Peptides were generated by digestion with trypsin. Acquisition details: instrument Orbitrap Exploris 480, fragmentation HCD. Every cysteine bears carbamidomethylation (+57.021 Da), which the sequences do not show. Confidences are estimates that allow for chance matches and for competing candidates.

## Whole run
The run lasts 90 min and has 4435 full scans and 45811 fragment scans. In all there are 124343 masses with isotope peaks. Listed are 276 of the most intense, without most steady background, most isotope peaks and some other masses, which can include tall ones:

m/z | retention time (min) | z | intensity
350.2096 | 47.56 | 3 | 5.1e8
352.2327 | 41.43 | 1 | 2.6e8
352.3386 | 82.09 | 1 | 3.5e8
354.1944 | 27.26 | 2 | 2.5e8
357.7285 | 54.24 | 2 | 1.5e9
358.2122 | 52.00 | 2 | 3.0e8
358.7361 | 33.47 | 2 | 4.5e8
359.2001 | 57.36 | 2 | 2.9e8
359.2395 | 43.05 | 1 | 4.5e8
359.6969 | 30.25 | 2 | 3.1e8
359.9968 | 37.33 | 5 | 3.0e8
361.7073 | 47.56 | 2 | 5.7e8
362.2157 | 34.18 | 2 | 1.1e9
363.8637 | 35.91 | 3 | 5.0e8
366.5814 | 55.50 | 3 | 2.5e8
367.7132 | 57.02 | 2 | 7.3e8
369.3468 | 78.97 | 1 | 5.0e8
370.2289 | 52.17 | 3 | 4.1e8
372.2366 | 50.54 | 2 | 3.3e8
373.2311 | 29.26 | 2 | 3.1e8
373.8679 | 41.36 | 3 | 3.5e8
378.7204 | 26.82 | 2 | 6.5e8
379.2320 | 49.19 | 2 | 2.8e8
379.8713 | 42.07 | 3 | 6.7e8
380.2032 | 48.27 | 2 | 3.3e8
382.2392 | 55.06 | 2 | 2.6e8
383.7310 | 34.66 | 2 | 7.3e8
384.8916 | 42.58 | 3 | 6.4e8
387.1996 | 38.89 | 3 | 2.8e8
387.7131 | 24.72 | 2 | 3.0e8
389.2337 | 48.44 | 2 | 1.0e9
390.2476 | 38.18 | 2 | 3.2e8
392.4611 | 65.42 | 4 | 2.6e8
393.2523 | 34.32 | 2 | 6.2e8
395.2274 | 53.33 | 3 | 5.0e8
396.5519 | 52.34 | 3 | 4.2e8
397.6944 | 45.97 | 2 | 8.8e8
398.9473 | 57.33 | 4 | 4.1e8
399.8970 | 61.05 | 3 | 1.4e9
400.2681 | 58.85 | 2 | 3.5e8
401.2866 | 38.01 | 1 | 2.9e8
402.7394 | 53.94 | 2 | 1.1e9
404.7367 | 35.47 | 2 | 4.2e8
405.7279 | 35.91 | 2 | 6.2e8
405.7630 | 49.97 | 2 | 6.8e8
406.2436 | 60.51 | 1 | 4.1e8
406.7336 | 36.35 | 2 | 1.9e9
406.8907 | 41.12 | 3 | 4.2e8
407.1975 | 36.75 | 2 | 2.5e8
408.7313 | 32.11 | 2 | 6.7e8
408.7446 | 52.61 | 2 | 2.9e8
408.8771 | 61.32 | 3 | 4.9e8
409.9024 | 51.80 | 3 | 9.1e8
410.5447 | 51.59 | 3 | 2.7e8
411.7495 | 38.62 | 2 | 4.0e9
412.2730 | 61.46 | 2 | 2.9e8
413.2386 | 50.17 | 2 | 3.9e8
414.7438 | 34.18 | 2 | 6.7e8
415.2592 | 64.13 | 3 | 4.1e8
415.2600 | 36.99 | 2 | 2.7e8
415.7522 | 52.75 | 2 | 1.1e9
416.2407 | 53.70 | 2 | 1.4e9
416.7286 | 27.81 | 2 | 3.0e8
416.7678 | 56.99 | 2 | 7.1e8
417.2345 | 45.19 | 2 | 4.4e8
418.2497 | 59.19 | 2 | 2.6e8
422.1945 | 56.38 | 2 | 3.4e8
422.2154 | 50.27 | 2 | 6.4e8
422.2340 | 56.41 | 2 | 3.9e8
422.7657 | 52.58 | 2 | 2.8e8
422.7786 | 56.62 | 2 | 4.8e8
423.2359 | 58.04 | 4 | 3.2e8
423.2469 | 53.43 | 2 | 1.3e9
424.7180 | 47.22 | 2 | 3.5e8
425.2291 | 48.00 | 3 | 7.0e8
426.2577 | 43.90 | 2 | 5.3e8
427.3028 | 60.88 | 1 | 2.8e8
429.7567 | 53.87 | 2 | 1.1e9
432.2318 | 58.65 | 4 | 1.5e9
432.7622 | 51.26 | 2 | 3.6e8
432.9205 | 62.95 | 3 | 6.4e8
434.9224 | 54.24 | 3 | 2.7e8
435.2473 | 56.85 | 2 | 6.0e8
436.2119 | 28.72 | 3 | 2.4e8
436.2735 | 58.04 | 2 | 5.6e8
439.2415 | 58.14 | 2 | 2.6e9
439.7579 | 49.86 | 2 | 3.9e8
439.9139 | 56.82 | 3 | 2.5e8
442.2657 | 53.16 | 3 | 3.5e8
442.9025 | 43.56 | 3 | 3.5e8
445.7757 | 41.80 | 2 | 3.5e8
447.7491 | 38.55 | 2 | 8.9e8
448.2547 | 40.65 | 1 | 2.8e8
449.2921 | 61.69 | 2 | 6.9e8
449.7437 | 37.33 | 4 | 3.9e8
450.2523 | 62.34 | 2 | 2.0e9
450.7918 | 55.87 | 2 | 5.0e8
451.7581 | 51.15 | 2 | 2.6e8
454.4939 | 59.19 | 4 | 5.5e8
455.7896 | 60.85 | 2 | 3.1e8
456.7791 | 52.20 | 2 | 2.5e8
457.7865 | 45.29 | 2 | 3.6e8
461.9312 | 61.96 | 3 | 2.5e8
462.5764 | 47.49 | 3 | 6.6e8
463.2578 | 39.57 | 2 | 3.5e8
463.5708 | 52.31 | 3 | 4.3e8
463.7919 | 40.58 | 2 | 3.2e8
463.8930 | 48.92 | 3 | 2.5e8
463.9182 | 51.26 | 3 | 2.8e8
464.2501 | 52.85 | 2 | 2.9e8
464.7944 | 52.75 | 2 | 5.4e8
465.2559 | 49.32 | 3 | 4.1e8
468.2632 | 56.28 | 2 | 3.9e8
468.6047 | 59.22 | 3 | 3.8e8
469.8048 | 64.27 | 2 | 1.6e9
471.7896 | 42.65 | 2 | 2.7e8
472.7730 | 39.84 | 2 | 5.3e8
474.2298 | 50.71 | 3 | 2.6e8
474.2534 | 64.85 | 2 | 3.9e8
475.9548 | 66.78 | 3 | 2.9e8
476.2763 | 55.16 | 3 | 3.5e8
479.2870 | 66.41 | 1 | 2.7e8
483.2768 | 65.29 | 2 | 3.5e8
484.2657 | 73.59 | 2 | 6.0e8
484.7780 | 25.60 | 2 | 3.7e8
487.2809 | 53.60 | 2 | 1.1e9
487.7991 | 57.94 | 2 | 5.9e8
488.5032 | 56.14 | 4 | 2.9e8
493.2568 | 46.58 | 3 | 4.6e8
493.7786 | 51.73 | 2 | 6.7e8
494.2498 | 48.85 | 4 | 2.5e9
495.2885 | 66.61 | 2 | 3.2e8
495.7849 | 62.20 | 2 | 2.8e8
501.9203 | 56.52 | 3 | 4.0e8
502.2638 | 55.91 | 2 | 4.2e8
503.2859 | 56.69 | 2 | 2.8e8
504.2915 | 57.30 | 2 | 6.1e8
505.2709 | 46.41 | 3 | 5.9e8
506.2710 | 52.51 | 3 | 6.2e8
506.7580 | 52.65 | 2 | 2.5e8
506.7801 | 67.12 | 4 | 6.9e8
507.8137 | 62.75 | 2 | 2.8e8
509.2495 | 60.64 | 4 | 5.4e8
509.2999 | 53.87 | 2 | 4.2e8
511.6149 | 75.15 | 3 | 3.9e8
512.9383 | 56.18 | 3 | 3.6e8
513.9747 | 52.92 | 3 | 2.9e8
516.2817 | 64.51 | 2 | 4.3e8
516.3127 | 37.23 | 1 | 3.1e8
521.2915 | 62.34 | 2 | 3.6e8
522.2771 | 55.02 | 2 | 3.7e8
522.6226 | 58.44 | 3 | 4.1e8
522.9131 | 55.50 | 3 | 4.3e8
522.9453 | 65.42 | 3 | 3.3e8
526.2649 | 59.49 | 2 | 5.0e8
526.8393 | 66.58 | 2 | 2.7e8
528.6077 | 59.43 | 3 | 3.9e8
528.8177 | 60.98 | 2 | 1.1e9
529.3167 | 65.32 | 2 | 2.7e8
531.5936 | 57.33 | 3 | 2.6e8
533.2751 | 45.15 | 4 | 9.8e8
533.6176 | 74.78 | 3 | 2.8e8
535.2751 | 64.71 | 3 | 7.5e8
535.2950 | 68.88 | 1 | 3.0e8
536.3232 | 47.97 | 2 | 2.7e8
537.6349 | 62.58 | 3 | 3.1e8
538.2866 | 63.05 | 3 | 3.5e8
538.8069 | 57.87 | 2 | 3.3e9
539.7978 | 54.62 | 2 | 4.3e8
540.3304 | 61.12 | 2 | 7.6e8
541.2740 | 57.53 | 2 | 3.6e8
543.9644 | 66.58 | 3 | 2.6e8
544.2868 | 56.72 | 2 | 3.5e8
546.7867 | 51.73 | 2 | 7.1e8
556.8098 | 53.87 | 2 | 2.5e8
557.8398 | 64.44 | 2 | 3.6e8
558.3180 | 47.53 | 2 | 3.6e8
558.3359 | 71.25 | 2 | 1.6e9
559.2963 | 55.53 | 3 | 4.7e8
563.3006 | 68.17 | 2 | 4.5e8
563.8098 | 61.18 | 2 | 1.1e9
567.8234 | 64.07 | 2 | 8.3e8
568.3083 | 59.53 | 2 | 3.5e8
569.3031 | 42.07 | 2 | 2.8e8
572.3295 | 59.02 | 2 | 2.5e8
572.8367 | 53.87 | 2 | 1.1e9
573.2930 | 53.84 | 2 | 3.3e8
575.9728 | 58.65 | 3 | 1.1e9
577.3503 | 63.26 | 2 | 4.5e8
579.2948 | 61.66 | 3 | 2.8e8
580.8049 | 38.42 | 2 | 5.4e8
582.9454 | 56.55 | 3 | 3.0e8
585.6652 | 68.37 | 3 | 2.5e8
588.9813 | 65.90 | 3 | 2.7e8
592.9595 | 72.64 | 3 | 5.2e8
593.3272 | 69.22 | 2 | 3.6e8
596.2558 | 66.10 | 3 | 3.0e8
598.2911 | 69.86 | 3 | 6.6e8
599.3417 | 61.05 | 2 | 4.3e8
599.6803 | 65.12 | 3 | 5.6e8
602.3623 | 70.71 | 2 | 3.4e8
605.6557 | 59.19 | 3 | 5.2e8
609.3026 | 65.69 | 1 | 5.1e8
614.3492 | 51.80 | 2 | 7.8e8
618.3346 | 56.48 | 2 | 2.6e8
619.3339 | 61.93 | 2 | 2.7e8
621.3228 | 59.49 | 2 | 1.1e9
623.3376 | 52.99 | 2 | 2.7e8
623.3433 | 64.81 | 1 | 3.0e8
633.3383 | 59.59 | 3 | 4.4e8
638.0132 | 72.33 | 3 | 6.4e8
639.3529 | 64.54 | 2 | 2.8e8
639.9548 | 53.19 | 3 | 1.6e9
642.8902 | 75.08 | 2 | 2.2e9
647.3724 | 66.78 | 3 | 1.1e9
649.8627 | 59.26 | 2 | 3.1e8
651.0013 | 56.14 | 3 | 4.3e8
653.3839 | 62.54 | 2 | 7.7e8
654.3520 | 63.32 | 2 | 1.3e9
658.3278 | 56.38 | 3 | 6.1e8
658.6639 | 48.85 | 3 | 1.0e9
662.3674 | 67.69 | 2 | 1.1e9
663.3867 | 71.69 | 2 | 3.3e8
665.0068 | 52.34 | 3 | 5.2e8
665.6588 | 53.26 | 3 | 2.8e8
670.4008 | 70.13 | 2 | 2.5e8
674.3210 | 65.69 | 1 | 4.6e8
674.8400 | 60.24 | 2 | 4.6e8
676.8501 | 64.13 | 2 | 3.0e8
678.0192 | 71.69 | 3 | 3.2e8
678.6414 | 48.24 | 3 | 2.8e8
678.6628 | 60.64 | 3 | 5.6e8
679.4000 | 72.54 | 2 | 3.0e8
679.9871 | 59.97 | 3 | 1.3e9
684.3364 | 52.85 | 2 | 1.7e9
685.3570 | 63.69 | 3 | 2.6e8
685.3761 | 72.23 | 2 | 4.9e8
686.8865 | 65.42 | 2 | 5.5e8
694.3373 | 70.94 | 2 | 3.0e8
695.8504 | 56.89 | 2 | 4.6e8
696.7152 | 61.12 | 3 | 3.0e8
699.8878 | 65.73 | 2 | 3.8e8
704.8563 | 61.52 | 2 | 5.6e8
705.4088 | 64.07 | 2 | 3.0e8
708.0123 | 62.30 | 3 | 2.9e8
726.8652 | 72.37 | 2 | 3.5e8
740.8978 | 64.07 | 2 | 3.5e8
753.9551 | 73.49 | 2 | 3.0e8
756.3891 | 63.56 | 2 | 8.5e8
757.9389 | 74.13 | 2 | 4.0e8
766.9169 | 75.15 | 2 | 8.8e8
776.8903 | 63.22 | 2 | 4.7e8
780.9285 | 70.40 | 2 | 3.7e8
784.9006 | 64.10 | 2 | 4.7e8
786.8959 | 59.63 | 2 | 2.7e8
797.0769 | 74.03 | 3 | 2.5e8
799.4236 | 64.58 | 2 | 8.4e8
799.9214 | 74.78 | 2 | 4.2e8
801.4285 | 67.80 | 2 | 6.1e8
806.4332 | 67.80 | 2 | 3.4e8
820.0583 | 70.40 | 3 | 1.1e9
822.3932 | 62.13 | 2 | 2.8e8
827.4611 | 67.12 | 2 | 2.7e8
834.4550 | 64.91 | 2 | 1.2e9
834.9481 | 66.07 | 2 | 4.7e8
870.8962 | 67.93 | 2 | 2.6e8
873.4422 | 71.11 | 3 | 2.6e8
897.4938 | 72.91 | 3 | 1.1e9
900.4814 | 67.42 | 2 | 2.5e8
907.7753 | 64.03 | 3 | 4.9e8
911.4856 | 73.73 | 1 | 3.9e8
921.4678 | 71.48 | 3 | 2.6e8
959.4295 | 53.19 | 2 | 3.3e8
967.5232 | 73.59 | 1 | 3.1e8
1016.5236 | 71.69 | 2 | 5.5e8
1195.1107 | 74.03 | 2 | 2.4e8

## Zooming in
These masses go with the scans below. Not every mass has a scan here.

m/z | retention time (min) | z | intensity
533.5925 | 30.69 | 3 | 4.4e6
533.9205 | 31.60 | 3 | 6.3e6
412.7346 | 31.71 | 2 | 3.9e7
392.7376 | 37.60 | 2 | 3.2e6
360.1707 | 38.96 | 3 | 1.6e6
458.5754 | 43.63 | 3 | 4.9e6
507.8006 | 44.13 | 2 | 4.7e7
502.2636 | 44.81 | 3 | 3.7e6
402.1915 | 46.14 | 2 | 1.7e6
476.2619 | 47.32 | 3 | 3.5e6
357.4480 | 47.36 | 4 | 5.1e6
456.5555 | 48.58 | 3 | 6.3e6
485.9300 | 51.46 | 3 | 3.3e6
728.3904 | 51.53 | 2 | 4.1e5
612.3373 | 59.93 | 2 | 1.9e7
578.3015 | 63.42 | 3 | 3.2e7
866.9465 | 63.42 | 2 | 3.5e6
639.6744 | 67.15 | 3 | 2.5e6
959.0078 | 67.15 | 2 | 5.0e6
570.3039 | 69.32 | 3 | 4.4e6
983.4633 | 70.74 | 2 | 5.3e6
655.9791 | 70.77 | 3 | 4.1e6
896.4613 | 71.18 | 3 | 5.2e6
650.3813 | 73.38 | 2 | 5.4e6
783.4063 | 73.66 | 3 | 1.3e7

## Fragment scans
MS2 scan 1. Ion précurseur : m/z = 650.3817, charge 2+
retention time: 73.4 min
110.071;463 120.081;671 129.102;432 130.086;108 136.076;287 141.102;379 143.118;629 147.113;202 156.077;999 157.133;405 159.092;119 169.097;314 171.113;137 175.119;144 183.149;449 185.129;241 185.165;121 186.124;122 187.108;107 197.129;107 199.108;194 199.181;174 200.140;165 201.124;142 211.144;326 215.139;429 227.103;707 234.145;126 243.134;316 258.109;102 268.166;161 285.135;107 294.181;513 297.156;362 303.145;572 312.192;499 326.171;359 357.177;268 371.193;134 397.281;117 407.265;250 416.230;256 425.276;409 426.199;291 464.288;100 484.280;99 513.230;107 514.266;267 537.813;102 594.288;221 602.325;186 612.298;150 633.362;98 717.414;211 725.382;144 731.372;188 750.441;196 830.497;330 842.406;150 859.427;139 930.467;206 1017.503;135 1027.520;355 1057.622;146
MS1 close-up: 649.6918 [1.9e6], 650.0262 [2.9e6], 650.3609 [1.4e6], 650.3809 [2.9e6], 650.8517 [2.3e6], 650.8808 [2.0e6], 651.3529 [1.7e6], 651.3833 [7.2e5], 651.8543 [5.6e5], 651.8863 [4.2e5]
Explained peaks: y1-18 (129.102), y1-17 (130.086), y1 (147.113), a2 (215.139), y2 (234.145), b2 (243.134), b3 (357.177), y6 (717.414), y7 (830.497), y9 (1057.622)
Top candidate: LENILEQLISK
Assignment confidence: 90%
Not ruled out: none in contention

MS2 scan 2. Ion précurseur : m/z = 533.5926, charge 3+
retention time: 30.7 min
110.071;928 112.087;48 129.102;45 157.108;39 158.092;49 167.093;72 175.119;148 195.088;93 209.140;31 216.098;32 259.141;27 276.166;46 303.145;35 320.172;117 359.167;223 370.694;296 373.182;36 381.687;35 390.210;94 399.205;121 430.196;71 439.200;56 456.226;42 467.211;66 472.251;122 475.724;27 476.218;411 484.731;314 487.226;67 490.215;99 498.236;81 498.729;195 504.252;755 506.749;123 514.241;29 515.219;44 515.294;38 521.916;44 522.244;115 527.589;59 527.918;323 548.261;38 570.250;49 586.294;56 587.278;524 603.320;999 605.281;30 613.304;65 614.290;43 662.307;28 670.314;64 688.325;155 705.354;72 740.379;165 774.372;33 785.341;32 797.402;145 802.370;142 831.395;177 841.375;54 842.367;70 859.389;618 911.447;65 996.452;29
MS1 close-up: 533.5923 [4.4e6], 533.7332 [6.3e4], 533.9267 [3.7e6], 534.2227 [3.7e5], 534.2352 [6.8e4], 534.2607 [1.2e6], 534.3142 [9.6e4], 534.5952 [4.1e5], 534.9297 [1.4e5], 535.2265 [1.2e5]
Explained peaks: H immonium (110.071), R-17 immonium (112.087), y1-18 (157.108), y1-17 (158.092), internal GH-28 (167.093), y1 (175.119), internal GH (195.088), internal TN (216.098), y2-17 (259.141), y2 (276.166), b3 (359.167), y6(2+) (370.694), y3-17 (373.182), y3 (390.210), y7(2+) (399.205), b8(2+) (430.196), y8(2+) (456.226), b4 (472.251), y4-17 (487.226), b9-17(2+) (490.215), y9-17(2+) (498.236), b9(2+) (498.729), y4 (504.252), y9(2+) (506.749), p-18(3+) (527.589), p-17(3+) (527.918), b10(2+) (548.261), b5-17 (570.250), y5-17 (586.294), b5 (587.278), y5 (603.320), b11(2+) (605.281), b12(2+) (662.307), b6-18 (670.314), b6 (688.325), y6 (740.379), a7 (774.372), b7-17 (785.341), y7 (797.402), b7 (802.370), a8 (831.395), b8-18 (841.375), b8-17 (842.367), b8 (859.389), y8 (911.447), b9 (996.452)
Top candidate: RSDIDTNGHVNNTR
Assignment confidence: 99%
Not ruled out: none in contention

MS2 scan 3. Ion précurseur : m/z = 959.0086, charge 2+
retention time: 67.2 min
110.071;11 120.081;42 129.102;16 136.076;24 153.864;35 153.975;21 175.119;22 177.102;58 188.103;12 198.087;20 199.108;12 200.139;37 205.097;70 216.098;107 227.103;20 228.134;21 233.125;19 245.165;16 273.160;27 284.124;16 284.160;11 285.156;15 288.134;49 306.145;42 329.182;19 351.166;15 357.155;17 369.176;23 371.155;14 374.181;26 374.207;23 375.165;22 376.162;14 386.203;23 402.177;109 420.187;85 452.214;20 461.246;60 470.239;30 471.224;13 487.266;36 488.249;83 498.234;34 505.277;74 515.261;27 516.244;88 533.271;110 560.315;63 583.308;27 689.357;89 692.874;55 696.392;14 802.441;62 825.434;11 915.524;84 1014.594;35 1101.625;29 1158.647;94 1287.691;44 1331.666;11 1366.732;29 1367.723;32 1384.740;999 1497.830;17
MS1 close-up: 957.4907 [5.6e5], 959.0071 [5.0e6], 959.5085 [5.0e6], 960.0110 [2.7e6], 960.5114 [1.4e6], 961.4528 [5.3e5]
Explained peaks: F immonium (120.081), y1 (175.119), a2 (177.102), internal TN-28 (188.103), internal TN-18 (198.087), internal PE-28 (199.108), internal NI-28 (200.139), b2 (205.097), internal TN (216.098), internal PE (227.103), internal NI (228.134), internal PEG (284.124), internal VGQ (285.156), b3-18 (288.134), b3 (306.145), internal TNI (329.182), internal PEGS (371.155), internal VGQT (386.203), b4-18 (402.177), b4 (420.187), y4 (461.246), a5 (505.277), b5-18 (515.261), b5-17 (516.244), b5 (533.271), y5 (560.315), internal PEGSVL (583.308), y6 (689.357), y13(2+) (692.874), y7 (802.441), y8 (915.524), y9 (1014.594), y10 (1101.625), y11 (1158.647), y12 (1287.691), y13-18 (1366.732), y13-17 (1367.723), y13 (1384.740), y14 (1497.830)
Top candidate: GFTNIPEGSVLIEVGQTR
Assignment confidence: 99%
Not ruled out: none in contention

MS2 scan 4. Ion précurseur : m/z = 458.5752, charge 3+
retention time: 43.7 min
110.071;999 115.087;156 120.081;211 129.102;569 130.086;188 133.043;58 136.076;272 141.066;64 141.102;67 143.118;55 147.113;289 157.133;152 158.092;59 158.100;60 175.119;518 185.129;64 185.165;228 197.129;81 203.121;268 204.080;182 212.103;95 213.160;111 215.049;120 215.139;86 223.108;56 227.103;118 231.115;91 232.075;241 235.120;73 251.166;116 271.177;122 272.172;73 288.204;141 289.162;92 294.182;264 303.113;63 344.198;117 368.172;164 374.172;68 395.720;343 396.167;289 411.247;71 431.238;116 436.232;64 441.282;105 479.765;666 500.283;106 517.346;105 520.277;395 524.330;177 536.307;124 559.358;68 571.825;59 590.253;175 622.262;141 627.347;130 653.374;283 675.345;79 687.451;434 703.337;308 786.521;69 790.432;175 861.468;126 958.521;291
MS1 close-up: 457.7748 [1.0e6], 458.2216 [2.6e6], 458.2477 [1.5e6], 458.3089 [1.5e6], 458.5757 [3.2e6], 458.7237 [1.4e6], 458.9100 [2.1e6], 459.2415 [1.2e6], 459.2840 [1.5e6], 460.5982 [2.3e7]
Explained peaks: H immonium (110.071), C(cam) immonium (133.043), internal AL-28 (157.133), y1-17 (158.092), y1 (175.119), internal AL (185.129), internal LV-28 (185.165), a2 (204.080), internal LV (213.160), b2 (232.075), b3 (303.113), y6(2+) (395.720), y3 (411.247), y7(2+) (431.238), y8(2+) (479.765), y4 (524.330), y9(2+) (536.307), y10(2+) (571.825), y5 (653.374), b7-18 (703.337), y6 (790.432), y7 (861.468), y8 (958.521)
Top candidate: ACALPAHELVHR
Assignment confidence: 99%
Not ruled out: none in contention

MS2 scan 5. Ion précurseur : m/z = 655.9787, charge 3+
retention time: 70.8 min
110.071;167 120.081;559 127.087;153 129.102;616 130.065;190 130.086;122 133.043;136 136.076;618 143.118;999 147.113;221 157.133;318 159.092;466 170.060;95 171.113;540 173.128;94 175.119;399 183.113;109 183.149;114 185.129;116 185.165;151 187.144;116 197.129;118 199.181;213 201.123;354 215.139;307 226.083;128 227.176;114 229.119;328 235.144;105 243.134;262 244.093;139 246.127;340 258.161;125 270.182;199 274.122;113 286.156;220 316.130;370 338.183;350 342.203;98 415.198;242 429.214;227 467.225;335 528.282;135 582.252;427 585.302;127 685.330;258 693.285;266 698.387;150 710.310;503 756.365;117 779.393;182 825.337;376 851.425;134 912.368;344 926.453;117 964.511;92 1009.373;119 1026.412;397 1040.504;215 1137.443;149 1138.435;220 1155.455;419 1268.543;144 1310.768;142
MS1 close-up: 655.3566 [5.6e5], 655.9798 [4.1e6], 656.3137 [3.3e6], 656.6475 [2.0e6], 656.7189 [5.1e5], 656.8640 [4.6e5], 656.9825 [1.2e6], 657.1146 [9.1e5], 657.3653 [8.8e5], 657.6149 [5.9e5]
Explained peaks: Y immonium (136.076), a2 (143.118), W immonium (159.092), b2 (171.113), y1 (175.119), internal LI-28 (199.181), internal EL-28 (215.139), internal EN-18 (226.083), internal LI (227.176), internal EL (243.134), internal EN (244.093), internal VW-28 (258.161), b3 (270.182), internal VW (286.156), internal WE (316.130), y2 (338.183), internal VWE (415.198), internal WEL (429.214), y3 (467.225), internal IVWE (528.282), y4 (582.252), b5 (585.302), y5-17 (693.285), b6 (698.387), y5 (710.310), y6 (825.337), y7 (912.368), y8 (1026.412), y9-18 (1137.443), y9-17 (1138.435), y9 (1155.455), y10 (1268.543)
Top candidate: GIVWELIENSDQDEYR
Assignment confidence: 99%
Not ruled out: none in contention

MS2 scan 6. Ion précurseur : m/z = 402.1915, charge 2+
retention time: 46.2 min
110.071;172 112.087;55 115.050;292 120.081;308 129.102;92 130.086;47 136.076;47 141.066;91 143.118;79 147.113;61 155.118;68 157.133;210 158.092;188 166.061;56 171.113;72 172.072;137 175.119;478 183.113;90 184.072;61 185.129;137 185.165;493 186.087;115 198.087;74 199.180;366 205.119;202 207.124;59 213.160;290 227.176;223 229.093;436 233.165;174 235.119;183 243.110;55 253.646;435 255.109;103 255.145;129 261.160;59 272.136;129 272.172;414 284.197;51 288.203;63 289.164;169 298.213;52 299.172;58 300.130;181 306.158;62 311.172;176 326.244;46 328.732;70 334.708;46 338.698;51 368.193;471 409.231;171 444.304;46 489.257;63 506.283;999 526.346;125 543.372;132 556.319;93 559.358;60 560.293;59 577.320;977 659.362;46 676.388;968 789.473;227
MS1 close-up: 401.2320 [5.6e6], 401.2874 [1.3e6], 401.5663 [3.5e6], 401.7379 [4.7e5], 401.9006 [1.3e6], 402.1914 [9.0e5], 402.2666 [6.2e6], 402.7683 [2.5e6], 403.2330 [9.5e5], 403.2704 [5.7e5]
Explained peaks: -
Top candidate: unassigned
A peptide near this m/z would explain some peaks: GGNAIIVAPHPR [z=3] - b2 (115.050), y1 (175.119), b3 (229.093), y2 (272.172), b4 (300.130), y3 (409.231), y4 (506.283), y5 (577.320), y6 (676.388), y7 (789.473)

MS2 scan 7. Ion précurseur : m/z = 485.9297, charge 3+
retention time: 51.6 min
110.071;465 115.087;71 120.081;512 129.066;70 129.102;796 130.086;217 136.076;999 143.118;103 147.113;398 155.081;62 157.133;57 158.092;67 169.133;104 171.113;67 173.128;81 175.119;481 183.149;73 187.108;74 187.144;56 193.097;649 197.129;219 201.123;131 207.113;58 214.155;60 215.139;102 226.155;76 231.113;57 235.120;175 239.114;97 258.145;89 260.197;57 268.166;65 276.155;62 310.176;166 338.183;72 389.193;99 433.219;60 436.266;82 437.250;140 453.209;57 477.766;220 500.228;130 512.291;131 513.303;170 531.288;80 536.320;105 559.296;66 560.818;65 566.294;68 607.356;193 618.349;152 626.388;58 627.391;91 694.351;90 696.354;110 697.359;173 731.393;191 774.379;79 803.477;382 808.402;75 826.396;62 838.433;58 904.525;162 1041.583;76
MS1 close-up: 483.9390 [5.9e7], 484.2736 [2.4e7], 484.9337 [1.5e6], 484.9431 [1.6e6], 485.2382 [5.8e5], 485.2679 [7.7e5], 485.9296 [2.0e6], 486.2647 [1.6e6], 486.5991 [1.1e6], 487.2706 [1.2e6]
Explained peaks: H immonium (110.071), Y immonium (136.076), internal VA-28 (143.118), y1-17 (158.092), internal PV-28 (169.133), internal VA (171.113), y1 (175.119), a2 (193.097), internal PV (197.129), internal PH (235.120), internal HT (239.114), internal PVA (268.166), y2 (338.183), internal PPHT (433.219), y3 (437.250), y9-18(2+) (512.291), y4 (536.320), y10-18(2+) (560.818), y5 (607.356), y11(2+) (618.349), y7 (803.477), y8 (904.525), y9 (1041.583)
Top candidate: GYPPHTPVAVVYR
Assignment confidence: 99%
Not ruled out: none in contention

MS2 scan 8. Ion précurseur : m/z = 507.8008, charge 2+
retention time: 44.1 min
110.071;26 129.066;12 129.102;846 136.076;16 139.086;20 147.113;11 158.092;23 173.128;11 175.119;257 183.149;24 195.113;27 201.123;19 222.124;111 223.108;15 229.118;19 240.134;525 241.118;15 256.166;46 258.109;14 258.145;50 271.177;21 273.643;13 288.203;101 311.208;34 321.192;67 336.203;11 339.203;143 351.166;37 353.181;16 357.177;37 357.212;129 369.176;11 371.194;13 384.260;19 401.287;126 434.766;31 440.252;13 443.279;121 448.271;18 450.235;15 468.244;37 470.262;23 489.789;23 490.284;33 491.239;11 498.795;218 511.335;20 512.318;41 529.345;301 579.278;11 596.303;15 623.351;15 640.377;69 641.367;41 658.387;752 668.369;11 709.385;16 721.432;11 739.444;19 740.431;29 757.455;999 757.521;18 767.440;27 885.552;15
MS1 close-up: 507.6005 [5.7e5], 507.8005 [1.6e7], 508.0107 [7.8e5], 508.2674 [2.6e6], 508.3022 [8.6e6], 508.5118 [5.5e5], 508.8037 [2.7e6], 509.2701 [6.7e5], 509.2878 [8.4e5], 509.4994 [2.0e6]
Explained peaks: y1-17 (158.092), y1 (175.119), internal VE-28 (201.123), internal VE (229.118), b2-18 (240.134), b2-17 (241.118), internal EQ (258.109), b2 (258.145), y2-17 (271.177), y2 (288.203), b3-18 (339.203), internal EQL-18 (353.181), internal VEQ (357.177), b3 (357.212), internal EQL (371.194), y3-17 (384.260), y3 (401.287), y7-17(2+) (434.766), y7(2+) (443.279), b4-18 (468.244), internal VEQL (470.262), p-18(2+) (498.795), y4-18 (511.335), y4-17 (512.318), y4 (529.345), b5-18 (596.303), y5-18 (640.377), y5-17 (641.367), y5 (658.387), b6-18 (709.385), y6-18 (739.444), y6-17 (740.431), y6 (757.455), y7 (885.552)
Top candidate: EKVEQLIR
Assignment confidence: 99%
Not ruled out: none in contention

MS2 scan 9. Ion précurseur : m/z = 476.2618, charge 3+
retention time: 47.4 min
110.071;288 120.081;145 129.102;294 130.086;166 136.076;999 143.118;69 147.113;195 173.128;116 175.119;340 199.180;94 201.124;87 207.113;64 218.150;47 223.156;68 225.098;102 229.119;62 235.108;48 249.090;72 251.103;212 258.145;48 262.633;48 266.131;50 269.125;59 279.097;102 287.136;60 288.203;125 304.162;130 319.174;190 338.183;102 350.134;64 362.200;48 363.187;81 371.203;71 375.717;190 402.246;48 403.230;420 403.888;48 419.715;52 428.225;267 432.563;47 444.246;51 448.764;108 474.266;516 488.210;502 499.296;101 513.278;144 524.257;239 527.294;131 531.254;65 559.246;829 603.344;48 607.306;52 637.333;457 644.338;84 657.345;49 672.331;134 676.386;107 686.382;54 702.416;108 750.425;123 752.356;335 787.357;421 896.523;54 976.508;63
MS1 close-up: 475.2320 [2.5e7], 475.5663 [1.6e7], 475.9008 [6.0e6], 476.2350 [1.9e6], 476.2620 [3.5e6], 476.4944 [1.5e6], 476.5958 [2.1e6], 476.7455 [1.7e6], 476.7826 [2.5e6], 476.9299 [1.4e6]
Explained peaks: H immonium (110.071), y1-18 (129.102), y1-17 (130.086), Y immonium (136.076), y1 (147.113), a2 (173.128), b2 (201.124), y2-18 (258.145), b3 (338.183), y3 (363.187), b7(2+) (419.715), y11(2+) (657.345), y6 (676.386), y8 (976.508)
Top candidate: LSHIYHSILSEK
Assignment confidence: 99%
Not ruled out: none in contention
Apparently also in the isolation window: SREDAIDYAVER [z=3] - y1 (175.119), y2 (304.162), y3 (403.230), y4 (474.266), b4 (488.210), b5 (559.246), y5 (637.333), b6 (672.331), y6 (752.356), b7 (787.357)

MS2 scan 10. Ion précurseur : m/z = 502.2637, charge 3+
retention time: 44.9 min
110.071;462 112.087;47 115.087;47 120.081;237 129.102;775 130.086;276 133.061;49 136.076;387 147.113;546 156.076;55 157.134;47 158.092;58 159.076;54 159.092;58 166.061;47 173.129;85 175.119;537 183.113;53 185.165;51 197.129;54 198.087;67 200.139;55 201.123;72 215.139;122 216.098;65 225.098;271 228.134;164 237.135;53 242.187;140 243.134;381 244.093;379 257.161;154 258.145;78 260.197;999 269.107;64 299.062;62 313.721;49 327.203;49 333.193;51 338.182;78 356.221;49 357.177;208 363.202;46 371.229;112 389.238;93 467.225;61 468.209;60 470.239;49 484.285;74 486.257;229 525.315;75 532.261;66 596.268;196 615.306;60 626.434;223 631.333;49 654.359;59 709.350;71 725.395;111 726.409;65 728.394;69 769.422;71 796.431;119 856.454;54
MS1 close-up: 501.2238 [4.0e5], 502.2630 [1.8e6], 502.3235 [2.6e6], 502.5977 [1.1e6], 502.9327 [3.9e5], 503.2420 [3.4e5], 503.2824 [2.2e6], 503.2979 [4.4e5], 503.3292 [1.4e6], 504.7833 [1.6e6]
Explained peaks: H immonium (110.071), y1-18 (129.102), y1-17 (130.086), y1 (147.113), b2 (225.098), y2-18 (242.187), y2 (260.197), b3 (338.182), y6(2+) (363.202), y3-17 (371.229), b4 (467.225), y4 (525.315), b5 (596.268), y5 (654.359), b6 (709.350), y6 (725.395), y7 (796.431)
Top candidate: SHIEEIAAEHQLK
Assignment confidence: 99%
Not ruled out: none in contention

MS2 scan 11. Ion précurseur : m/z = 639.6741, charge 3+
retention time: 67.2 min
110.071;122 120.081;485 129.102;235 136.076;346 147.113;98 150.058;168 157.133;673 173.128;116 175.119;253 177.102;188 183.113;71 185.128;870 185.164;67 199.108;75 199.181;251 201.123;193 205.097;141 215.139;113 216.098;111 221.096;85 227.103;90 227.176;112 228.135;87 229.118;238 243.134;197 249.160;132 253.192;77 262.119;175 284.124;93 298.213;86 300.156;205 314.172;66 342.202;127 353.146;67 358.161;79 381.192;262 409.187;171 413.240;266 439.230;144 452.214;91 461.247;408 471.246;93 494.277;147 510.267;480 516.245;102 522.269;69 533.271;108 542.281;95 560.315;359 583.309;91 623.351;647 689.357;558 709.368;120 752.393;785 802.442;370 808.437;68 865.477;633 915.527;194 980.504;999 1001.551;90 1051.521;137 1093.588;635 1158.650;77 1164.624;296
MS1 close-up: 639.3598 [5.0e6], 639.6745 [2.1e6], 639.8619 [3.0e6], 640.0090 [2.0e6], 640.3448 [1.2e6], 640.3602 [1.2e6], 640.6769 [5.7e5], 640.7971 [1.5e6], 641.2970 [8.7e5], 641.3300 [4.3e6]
Same neutral mass as scan 3, in a different charge state and at about the same time. Shared peaks include scan 3's b5, y1, y4, y5, y6, y7, y8 and y11.
Explained peaks: F immonium (120.081), y1 (175.119), a2 (177.102), b2 (205.097), internal PEG (284.124), internal IEV (342.202), y4 (461.247), b5-17 (516.245), b5 (533.271), y5 (560.315), internal PEGSVL (583.309), y6 (689.357), y7 (802.442), y8 (915.527), y11 (1158.650)
Top candidate: GFTNIPEGSVLIEVGQTR
Assignment confidence: 99%
Not ruled out: none in contention

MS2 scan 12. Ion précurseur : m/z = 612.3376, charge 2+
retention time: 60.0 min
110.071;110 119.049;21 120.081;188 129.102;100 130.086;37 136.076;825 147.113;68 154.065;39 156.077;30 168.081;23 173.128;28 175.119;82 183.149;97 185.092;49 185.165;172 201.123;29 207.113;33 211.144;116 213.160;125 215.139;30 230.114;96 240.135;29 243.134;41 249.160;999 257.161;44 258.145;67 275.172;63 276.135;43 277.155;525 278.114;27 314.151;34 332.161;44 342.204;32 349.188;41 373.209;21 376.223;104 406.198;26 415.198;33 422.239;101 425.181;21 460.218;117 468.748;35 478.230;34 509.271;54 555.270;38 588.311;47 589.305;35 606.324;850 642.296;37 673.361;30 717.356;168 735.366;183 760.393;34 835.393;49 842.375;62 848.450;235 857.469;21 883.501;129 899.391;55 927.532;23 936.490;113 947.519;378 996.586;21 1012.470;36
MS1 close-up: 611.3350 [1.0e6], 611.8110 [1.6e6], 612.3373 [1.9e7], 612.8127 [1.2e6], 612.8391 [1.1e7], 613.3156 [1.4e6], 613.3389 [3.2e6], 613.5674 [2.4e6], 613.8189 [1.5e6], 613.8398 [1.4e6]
Explained peaks: F immonium (120.081), y1-18 (129.102), y1-17 (130.086), Y immonium (136.076), y1 (147.113), internal PS (185.092), internal IV-28 (185.165), internal IV (213.160), internal LE-28 (215.139), internal LE (243.134), a2 (249.160), y2-18 (257.161), y2-17 (258.145), y2 (275.172), internal FQ (276.135), b2 (277.155), internal PSF-18 (314.151), internal PSF (332.161), internal VLE (342.204), b3 (376.223), y3 (422.239), internal PSFQ (460.218), y4 (509.271), y5-18 (588.311), y5 (606.324), y6-18 (717.356), y6 (735.366), y7 (848.450), y8 (947.519)
Top candidate: YIVLEPSFQK
Assignment confidence: 99%
Not ruled out: none in contention

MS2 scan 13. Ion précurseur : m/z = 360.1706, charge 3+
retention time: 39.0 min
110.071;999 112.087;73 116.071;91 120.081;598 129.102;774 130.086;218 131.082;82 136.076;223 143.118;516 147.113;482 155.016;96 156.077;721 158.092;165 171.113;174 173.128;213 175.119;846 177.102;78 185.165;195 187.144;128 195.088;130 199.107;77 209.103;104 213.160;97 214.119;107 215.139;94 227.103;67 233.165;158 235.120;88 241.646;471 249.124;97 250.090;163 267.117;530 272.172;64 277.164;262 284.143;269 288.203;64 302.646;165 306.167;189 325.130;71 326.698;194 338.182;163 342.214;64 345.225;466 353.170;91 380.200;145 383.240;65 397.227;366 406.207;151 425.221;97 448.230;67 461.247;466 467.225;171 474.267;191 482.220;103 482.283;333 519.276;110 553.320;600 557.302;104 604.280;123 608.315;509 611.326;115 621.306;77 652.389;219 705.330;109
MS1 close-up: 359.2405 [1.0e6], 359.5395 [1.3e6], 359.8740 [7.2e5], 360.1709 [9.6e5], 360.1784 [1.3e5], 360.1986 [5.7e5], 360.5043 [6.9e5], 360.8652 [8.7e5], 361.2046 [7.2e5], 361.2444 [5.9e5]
Explained peaks: H immonium (110.071), R-17 immonium (112.087), F immonium (120.081), Y immonium (136.076), y1-17 (158.092), y1 (175.119), a2 (199.107), b2 (227.103), y4(2+) (302.646), y2 (338.182), y5(2+) (353.170), y3 (467.225), y7-18(2+) (482.220), y4 (604.280), y5 (705.330)
Top candidate: PEFTHEYR
Assignment confidence: 99%
Not ruled out: none in contention

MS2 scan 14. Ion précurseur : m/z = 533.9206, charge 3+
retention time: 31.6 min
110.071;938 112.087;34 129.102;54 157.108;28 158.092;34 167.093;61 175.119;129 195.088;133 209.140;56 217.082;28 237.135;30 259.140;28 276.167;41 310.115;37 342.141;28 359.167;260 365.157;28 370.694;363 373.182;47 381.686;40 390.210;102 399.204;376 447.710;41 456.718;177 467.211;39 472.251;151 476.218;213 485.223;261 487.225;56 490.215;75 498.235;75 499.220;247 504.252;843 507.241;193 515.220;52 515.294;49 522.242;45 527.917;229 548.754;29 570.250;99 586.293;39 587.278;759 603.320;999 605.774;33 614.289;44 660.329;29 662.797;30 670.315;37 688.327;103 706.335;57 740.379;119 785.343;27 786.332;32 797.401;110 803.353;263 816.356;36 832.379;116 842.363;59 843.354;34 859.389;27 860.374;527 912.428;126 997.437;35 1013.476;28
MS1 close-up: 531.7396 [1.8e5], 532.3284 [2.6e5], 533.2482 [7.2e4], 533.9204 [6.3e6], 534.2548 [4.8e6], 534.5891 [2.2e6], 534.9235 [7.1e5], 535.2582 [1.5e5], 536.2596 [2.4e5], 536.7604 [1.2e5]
Against scan 2, the neutral mass is about 0.98 Da heavier. Recurring here: scan 2's y2, y3, y4, y5, y6, y6(2+), y7 and y7(2+). Shifted by that mass, divided by the ion's charge: that scan's b7 to 803.353, b8 to 860.374, b9 to 997.437, b9(2+) to 499.220, b10(2+) to 548.754.
Explained peaks: H immonium (110.071), R-17 immonium (112.087), y1-18 (157.108), y1-17 (158.092), internal GH-28 (167.093), y1 (175.119), internal GH (195.088), internal HV-28 (209.140), internal DT (217.082), internal HV (237.135), y2-17 (259.140), y2 (276.167), internal N(deam)GH (310.115), b3-17 (342.141), b3 (359.167), y6(2+) (370.694), y3-17 (373.182), y3 (390.210), y7(2+) (399.204), y8-18(2+) (447.710), y8(2+) (456.718), b4 (472.251), y4-17 (487.225), b9-18(2+) (490.215), y9-18(2+) (498.235), b9(2+) (499.220), y4 (504.252), y9(2+) (507.241), p-18(3+) (527.917), b10(2+) (548.754), b5-17 (570.250), y5-17 (586.293), b5 (587.278), y5 (603.320), b11(2+) (605.774), a6 (660.329), b12(2+) (662.797), b6-18 (670.315), b6 (688.327), y6 (740.379), b7-18 (785.343), b7-17 (786.332), y7 (797.401), b7 (803.353), a8 (832.379), b8-18 (842.363), b8-17 (843.354), b8 (860.374), y8 (912.428), b9 (997.437), y9 (1013.476)
Top candidate: RSDIDTN(deam)GHVNNTR
Assignment confidence: 99%
Not ruled out: none in contention

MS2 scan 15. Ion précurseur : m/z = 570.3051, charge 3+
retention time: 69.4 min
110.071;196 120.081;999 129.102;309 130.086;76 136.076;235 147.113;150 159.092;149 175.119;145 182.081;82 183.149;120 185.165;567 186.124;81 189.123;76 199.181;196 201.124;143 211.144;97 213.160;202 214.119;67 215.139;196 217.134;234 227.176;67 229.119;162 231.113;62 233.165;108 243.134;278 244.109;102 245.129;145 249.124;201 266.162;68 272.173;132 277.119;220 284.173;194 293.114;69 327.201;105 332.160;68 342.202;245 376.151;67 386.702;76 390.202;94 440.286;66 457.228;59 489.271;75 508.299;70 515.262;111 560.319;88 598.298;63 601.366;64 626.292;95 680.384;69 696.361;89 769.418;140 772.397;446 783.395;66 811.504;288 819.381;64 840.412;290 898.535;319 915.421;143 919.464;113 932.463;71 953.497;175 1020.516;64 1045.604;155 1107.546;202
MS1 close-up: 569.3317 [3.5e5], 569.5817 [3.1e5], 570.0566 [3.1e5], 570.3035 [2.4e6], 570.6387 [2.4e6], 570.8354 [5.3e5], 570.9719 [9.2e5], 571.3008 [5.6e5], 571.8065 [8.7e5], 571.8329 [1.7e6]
Explained peaks: H immonium (110.071), F immonium (120.081), y1-18 (129.102), y1-17 (130.086), Y immonium (136.076), y1 (147.113), a2 (185.165), b2 (213.160), y2-18 (266.162), y2 (284.173), b3 (342.202), internal PDY (376.151), y6(2+) (386.702), internal IEF (390.202), b4 (489.271), y4 (560.319), internal PDYLH (626.292), y6 (772.397), y7 (919.464), y8 (1020.516), y9 (1107.546)
Top candidate: VIEFISTFPDYLHK
Assignment confidence: 99%
Not ruled out: none in contention
Apparently also in the isolation window: GTGWIEILGSGMVHPR [z=3] - y1 (175.119), y2 (272.173), y4 (508.299), b5 (515.262), y6 (696.361), y7 (783.395), y8 (840.412), y9 (953.497)

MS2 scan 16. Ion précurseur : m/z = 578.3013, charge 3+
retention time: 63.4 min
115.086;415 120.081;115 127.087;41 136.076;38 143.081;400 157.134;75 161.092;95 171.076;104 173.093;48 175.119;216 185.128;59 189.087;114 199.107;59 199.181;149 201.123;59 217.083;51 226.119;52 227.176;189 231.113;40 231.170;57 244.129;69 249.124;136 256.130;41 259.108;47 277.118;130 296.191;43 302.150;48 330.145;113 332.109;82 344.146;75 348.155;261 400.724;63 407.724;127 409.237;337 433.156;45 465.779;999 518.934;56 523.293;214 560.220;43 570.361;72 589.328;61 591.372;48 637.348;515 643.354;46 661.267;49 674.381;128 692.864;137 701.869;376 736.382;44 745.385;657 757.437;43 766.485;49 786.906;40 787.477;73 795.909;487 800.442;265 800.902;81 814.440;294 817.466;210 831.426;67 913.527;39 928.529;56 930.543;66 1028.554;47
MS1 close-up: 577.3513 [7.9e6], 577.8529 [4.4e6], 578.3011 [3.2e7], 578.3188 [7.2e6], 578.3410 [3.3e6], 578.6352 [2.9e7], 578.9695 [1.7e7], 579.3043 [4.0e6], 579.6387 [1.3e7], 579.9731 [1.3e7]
Explained peaks: a2 (115.086), F immonium (120.081), b2 (143.081), internal TS-28 (161.092), internal TS-18 (171.076), internal AT (173.093), y1 (175.119), internal TS (189.087), internal SE (217.083), b3-18 (226.119), b3 (244.129), internal EF-28 (249.124), internal EF-18 (259.108), internal EF (277.118), y4(2+) (296.191), internal SED (332.109), internal DLD (344.146), y6-17(2+) (400.724), y6(2+) (409.237), internal TSED (433.156), y7(2+) (465.779), y8(2+) (523.293), y4 (591.372), y10(2+) (637.348), internal PEFLR (643.354), y11-18(2+) (692.864), y11(2+) (701.869), y12-18(2+) (736.382), y12(2+) (745.385), y13-18(2+) (786.906), y13(2+) (795.909), y6-17 (800.442), y6 (817.466), y14(2+) (831.426), y7-17 (913.527), y7 (930.543), y8-17 (1028.554)
Top candidate: AATSEDLDIPEFLRR
Assignment confidence: 99%
Not ruled out: none in contention

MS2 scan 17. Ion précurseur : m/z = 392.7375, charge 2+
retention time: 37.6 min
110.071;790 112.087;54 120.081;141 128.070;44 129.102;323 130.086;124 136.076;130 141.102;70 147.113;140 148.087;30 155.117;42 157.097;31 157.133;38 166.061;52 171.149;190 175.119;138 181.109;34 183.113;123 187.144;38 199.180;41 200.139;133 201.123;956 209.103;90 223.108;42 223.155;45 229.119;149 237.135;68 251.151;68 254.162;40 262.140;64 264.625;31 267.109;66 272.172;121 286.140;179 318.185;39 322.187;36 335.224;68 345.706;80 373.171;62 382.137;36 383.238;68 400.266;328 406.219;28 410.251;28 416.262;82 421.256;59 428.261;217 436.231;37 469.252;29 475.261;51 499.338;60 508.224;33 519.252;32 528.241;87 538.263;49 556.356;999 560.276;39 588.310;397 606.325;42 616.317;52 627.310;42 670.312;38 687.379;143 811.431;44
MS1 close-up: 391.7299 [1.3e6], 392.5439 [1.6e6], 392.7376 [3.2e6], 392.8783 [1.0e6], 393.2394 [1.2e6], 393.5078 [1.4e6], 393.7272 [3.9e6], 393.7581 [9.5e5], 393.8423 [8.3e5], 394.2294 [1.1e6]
Explained peaks: R-17 immonium (112.087), y1-18 (129.102), y1-17 (130.086), y1 (147.113), a2 (201.123), b2 (229.119), b3 (286.140), y6(2+) (335.224), y3-17 (383.238), y3 (400.266), internal GVPR (410.251), y4 (499.338), y5 (556.356)
Top candidate: DLGVPRK
Assignment confidence: 75%
Not ruled out: none in contention
Apparently also in the isolation window: NLHALVHEDK [z=3] - y2 (262.140), b4 (436.231), y4 (528.241), y5 (627.310), y7 (811.431)

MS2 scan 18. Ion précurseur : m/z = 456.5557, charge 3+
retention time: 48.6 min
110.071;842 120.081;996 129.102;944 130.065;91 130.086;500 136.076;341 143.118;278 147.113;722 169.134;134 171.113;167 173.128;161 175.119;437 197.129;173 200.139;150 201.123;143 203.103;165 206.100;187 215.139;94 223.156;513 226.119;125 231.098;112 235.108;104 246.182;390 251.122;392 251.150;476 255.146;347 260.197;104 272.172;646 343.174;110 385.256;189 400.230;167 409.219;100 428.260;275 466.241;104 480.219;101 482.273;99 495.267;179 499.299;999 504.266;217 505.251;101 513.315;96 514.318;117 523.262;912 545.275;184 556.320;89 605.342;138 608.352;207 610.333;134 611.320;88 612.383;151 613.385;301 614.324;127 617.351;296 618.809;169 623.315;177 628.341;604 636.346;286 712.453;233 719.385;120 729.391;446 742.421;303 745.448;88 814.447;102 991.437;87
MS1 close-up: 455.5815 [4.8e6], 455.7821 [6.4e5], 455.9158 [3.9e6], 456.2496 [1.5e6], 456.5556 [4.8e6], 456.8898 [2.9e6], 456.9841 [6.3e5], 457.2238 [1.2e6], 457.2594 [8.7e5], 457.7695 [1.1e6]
Explained peaks: F immonium (120.081), y1-18 (129.102), y1-17 (130.086), y1 (147.113), y2 (246.182), a2 (251.122), y4 (504.266), y9(2+) (545.275), y5 (617.351), y10(2+) (618.809), y6 (745.448)
Top candidate: MFDDNKIEEVK
Assignment confidence: 99%
Not ruled out: none in contention

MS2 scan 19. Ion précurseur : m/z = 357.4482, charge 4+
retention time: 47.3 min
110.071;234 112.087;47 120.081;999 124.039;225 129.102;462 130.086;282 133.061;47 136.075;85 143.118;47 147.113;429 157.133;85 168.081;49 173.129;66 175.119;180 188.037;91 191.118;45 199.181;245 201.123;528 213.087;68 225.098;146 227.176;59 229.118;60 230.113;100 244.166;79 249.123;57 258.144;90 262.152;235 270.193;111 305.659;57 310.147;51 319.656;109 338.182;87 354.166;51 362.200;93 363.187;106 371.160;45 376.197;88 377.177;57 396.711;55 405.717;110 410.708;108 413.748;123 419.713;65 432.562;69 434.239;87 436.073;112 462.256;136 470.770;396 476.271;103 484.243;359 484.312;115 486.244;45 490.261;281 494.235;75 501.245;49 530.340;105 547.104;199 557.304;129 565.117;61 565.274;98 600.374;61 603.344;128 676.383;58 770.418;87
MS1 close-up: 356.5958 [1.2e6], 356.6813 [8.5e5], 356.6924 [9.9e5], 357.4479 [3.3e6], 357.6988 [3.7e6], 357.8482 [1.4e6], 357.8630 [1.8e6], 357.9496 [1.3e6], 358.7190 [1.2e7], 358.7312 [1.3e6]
The same neutral mass as scan 9, at another charge and at about the same time. Recurring here: that scan's b2, b3, b7(2+), y1, y3 and y6.
Explained peaks: H immonium (110.071), y1-18 (129.102), y1-17 (130.086), Y immonium (136.075), y1 (147.113), a2 (173.129), b2 (201.123), y2-18 (258.144), b3 (338.182), y3 (363.187), b6(2+) (376.197), b7-18(2+) (410.708), b7(2+) (419.713), y4 (476.271), internal SHIY (501.245), y6 (676.383)
Top candidate: LSHIYHSILSEK
Assignment confidence: 99%
Not ruled out: none in contention

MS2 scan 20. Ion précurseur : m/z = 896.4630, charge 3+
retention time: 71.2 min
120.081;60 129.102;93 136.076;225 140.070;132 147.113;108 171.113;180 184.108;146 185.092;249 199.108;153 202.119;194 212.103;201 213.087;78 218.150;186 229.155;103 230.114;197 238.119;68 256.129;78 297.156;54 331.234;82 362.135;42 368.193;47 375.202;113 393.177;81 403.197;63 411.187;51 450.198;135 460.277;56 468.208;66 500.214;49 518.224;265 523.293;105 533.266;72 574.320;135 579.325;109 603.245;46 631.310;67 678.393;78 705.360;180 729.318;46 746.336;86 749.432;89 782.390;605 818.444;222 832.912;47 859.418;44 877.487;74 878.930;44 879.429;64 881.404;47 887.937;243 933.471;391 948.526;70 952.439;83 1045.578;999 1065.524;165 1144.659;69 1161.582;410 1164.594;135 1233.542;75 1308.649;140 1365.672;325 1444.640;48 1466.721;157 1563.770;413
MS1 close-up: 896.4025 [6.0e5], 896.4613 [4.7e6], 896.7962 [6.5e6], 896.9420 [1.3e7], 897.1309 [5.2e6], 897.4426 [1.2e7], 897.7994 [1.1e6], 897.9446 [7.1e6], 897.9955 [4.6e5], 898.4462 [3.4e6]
Explained peaks: F immonium (120.081), Y immonium (136.076), internal PAQ (297.156), internal PAQA (368.193), b8-17(2+) (468.208), y10(2+) (523.293), b9(2+) (533.266), y5 (579.325), y6 (678.393), y7 (749.432), y8 (877.487), b7 (881.404), y9 (948.526), b8 (952.439), y10 (1045.578), b9 (1065.524), b10 (1164.594)
Top candidate: YPDKYDVALVYSEVPAQAVGVFTR
Assignment confidence: 90%
Not ruled out: none in contention
Apparently also in the isolation window: QTPTGFDIDLMNEIAK [z=2] - y1 (147.113), y2 (218.150), b2 (230.114), y3 (331.234), y4 (460.277), y5 (574.320), y6 (705.360), y7 (818.444), y8 (933.471), y10 (1161.582), y11 (1308.649), y12 (1365.672), y13 (1466.721), y14 (1563.770)

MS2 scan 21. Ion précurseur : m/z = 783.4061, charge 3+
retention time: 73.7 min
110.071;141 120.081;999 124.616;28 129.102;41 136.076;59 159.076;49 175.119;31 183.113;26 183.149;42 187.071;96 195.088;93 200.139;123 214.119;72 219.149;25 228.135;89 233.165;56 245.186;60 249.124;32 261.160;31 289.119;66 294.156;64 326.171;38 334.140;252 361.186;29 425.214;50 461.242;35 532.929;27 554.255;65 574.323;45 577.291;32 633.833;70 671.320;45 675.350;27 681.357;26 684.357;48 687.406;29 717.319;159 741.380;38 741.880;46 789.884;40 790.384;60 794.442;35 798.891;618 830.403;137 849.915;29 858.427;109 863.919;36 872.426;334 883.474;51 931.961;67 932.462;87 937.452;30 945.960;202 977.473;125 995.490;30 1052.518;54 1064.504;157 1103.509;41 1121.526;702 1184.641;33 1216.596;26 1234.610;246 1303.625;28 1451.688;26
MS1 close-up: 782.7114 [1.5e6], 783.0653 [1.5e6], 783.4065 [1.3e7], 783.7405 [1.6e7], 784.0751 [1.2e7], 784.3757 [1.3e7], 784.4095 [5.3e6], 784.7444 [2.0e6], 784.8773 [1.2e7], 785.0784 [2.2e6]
Explained peaks: H immonium (110.071), F immonium (120.081), b2 (195.088), internal NL-28 (200.139), internal VN (214.119), internal NL (228.135), y2 (245.186), internal FT (249.124), b3 (294.156), internal FVN (361.186), b10(2+) (577.291), b11(2+) (633.833), b12-18(2+) (675.350), b12(2+) (684.357), b13(2+) (741.380), b13(2+) iso1 (741.880), b14-18(2+) (789.884), b14-17(2+) (790.384), b14(2+) (798.891), b15-17(2+) (863.919), b15(2+) (872.426), b16-17(2+) (937.452), b16(2+) (945.960), b17(2+) (995.490), b9 (1052.518)
Top candidate: HGVFTQRPETLTNDFFVNLL
Assignment confidence: 99%
Not ruled out: none in contention

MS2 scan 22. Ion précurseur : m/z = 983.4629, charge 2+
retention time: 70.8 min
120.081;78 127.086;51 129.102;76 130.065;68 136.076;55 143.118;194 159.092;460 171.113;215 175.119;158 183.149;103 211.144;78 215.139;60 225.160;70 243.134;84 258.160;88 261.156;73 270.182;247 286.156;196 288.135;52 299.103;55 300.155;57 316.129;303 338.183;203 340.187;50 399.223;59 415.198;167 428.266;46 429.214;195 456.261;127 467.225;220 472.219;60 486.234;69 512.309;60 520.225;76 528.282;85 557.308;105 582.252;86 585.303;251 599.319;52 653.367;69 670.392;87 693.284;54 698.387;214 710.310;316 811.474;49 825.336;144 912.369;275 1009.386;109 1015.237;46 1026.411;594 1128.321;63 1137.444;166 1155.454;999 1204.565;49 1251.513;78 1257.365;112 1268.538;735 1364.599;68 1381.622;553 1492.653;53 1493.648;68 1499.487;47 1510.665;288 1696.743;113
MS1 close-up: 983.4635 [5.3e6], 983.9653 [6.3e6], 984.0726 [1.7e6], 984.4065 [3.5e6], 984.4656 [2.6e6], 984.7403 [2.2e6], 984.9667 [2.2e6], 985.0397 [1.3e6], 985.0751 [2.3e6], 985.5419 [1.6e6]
The same neutral mass as scan 5, in a different charge state and at about the same time. The peaks in common include that scan's y3, y4, y5, y6, y7, y8, y9 and y10.
Explained peaks: Y immonium (136.076), a2 (143.118), W immonium (159.092), b2 (171.113), y1 (175.119), internal EL-28 (215.139), internal EL (243.134), internal VW-28 (258.160), b3 (270.182), internal VW (286.156), internal WE-28 (288.135), internal WE (316.129), y2 (338.183), internal VWE (415.198), a4 (428.266), internal WEL (429.214), b4 (456.261), y3 (467.225), internal IVWE (528.282), a5 (557.308), y4 (582.252), b5 (585.303), a6 (670.392), y5-17 (693.284), b6 (698.387), y5 (710.310), b7 (811.474), y6 (825.336), y7 (912.369), y8-17 (1009.386), y8 (1026.411), y9-18 (1137.444), y9 (1155.454), y10-17 (1251.513), y10 (1268.538), y11-17 (1364.599), y11 (1381.622), y12-18 (1492.653), y12-17 (1493.648), y12 (1510.665), y13 (1696.743)
Top candidate: GIVWELIENSDQDEYR
Assignment confidence: 99%
Not ruled out: none in contention

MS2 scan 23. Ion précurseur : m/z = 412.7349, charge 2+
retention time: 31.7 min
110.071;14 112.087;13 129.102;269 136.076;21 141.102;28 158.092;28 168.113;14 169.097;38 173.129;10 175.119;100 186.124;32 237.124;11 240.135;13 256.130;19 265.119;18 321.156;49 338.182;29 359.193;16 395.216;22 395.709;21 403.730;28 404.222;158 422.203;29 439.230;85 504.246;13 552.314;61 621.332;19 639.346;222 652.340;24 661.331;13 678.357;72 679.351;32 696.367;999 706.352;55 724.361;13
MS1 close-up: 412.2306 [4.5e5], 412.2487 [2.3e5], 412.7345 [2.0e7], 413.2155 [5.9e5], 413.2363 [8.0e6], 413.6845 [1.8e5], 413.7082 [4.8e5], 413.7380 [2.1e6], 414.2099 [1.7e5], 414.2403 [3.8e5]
Explained peaks: R-17 immonium (112.087), Y immonium (136.076), y1-17 (158.092), b2-18 (168.113), b2-17 (169.097), y1 (175.119), b2 (186.124), internal TY-28 (237.124), b3-17 (256.130), internal TY (265.119), y2-17 (321.156), y2 (338.182), internal GSLT (359.193), p-18(2+) (403.730), p-17(2+) (404.222), y3-17 (422.203), y3 (439.230), y4 (552.314), y5-18 (621.332), y5 (639.346), y6-18 (678.357), y6 (696.367)
Top candidate: KGSLTYR
Assignment confidence: 99%
Not ruled out: none in contention

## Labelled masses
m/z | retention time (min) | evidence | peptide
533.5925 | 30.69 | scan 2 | RSDIDTNGHVNNTR
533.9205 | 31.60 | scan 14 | RSDIDTN(deam)GHVNNTR
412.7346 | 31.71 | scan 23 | KGSLTYR
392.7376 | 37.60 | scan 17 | DLGVPRK (uncertain)
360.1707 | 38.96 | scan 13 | PEFTHEYR
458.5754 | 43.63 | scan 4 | ACALPAHELVHR
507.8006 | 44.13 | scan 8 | EKVEQLIR
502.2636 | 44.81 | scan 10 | SHIEEIAAEHQLK
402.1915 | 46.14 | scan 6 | unknown
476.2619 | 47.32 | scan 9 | LSHIYHSILSEK
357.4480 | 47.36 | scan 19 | LSHIYHSILSEK
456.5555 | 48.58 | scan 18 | MFDDNKIEEVK
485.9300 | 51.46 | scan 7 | GYPPHTPVAVVYR
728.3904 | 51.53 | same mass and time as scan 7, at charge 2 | GYPPHTPVAVVYR
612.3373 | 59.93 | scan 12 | YIVLEPSFQK
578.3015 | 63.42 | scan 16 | AATSEDLDIPEFLRR
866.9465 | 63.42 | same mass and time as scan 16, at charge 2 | AATSEDLDIPEFLRR
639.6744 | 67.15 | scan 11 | GFTNIPEGSVLIEVGQTR
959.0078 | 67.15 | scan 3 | GFTNIPEGSVLIEVGQTR
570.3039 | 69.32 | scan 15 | VIEFISTFPDYLHK
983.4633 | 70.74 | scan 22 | GIVWELIENSDQDEYR
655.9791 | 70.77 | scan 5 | GIVWELIENSDQDEYR
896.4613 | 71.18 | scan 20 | YPDKYDVALVYSEVPAQAVGVFTR
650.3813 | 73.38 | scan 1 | LENILEQLISK
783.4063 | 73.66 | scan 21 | HGVFTQRPETLTNDFFVNLL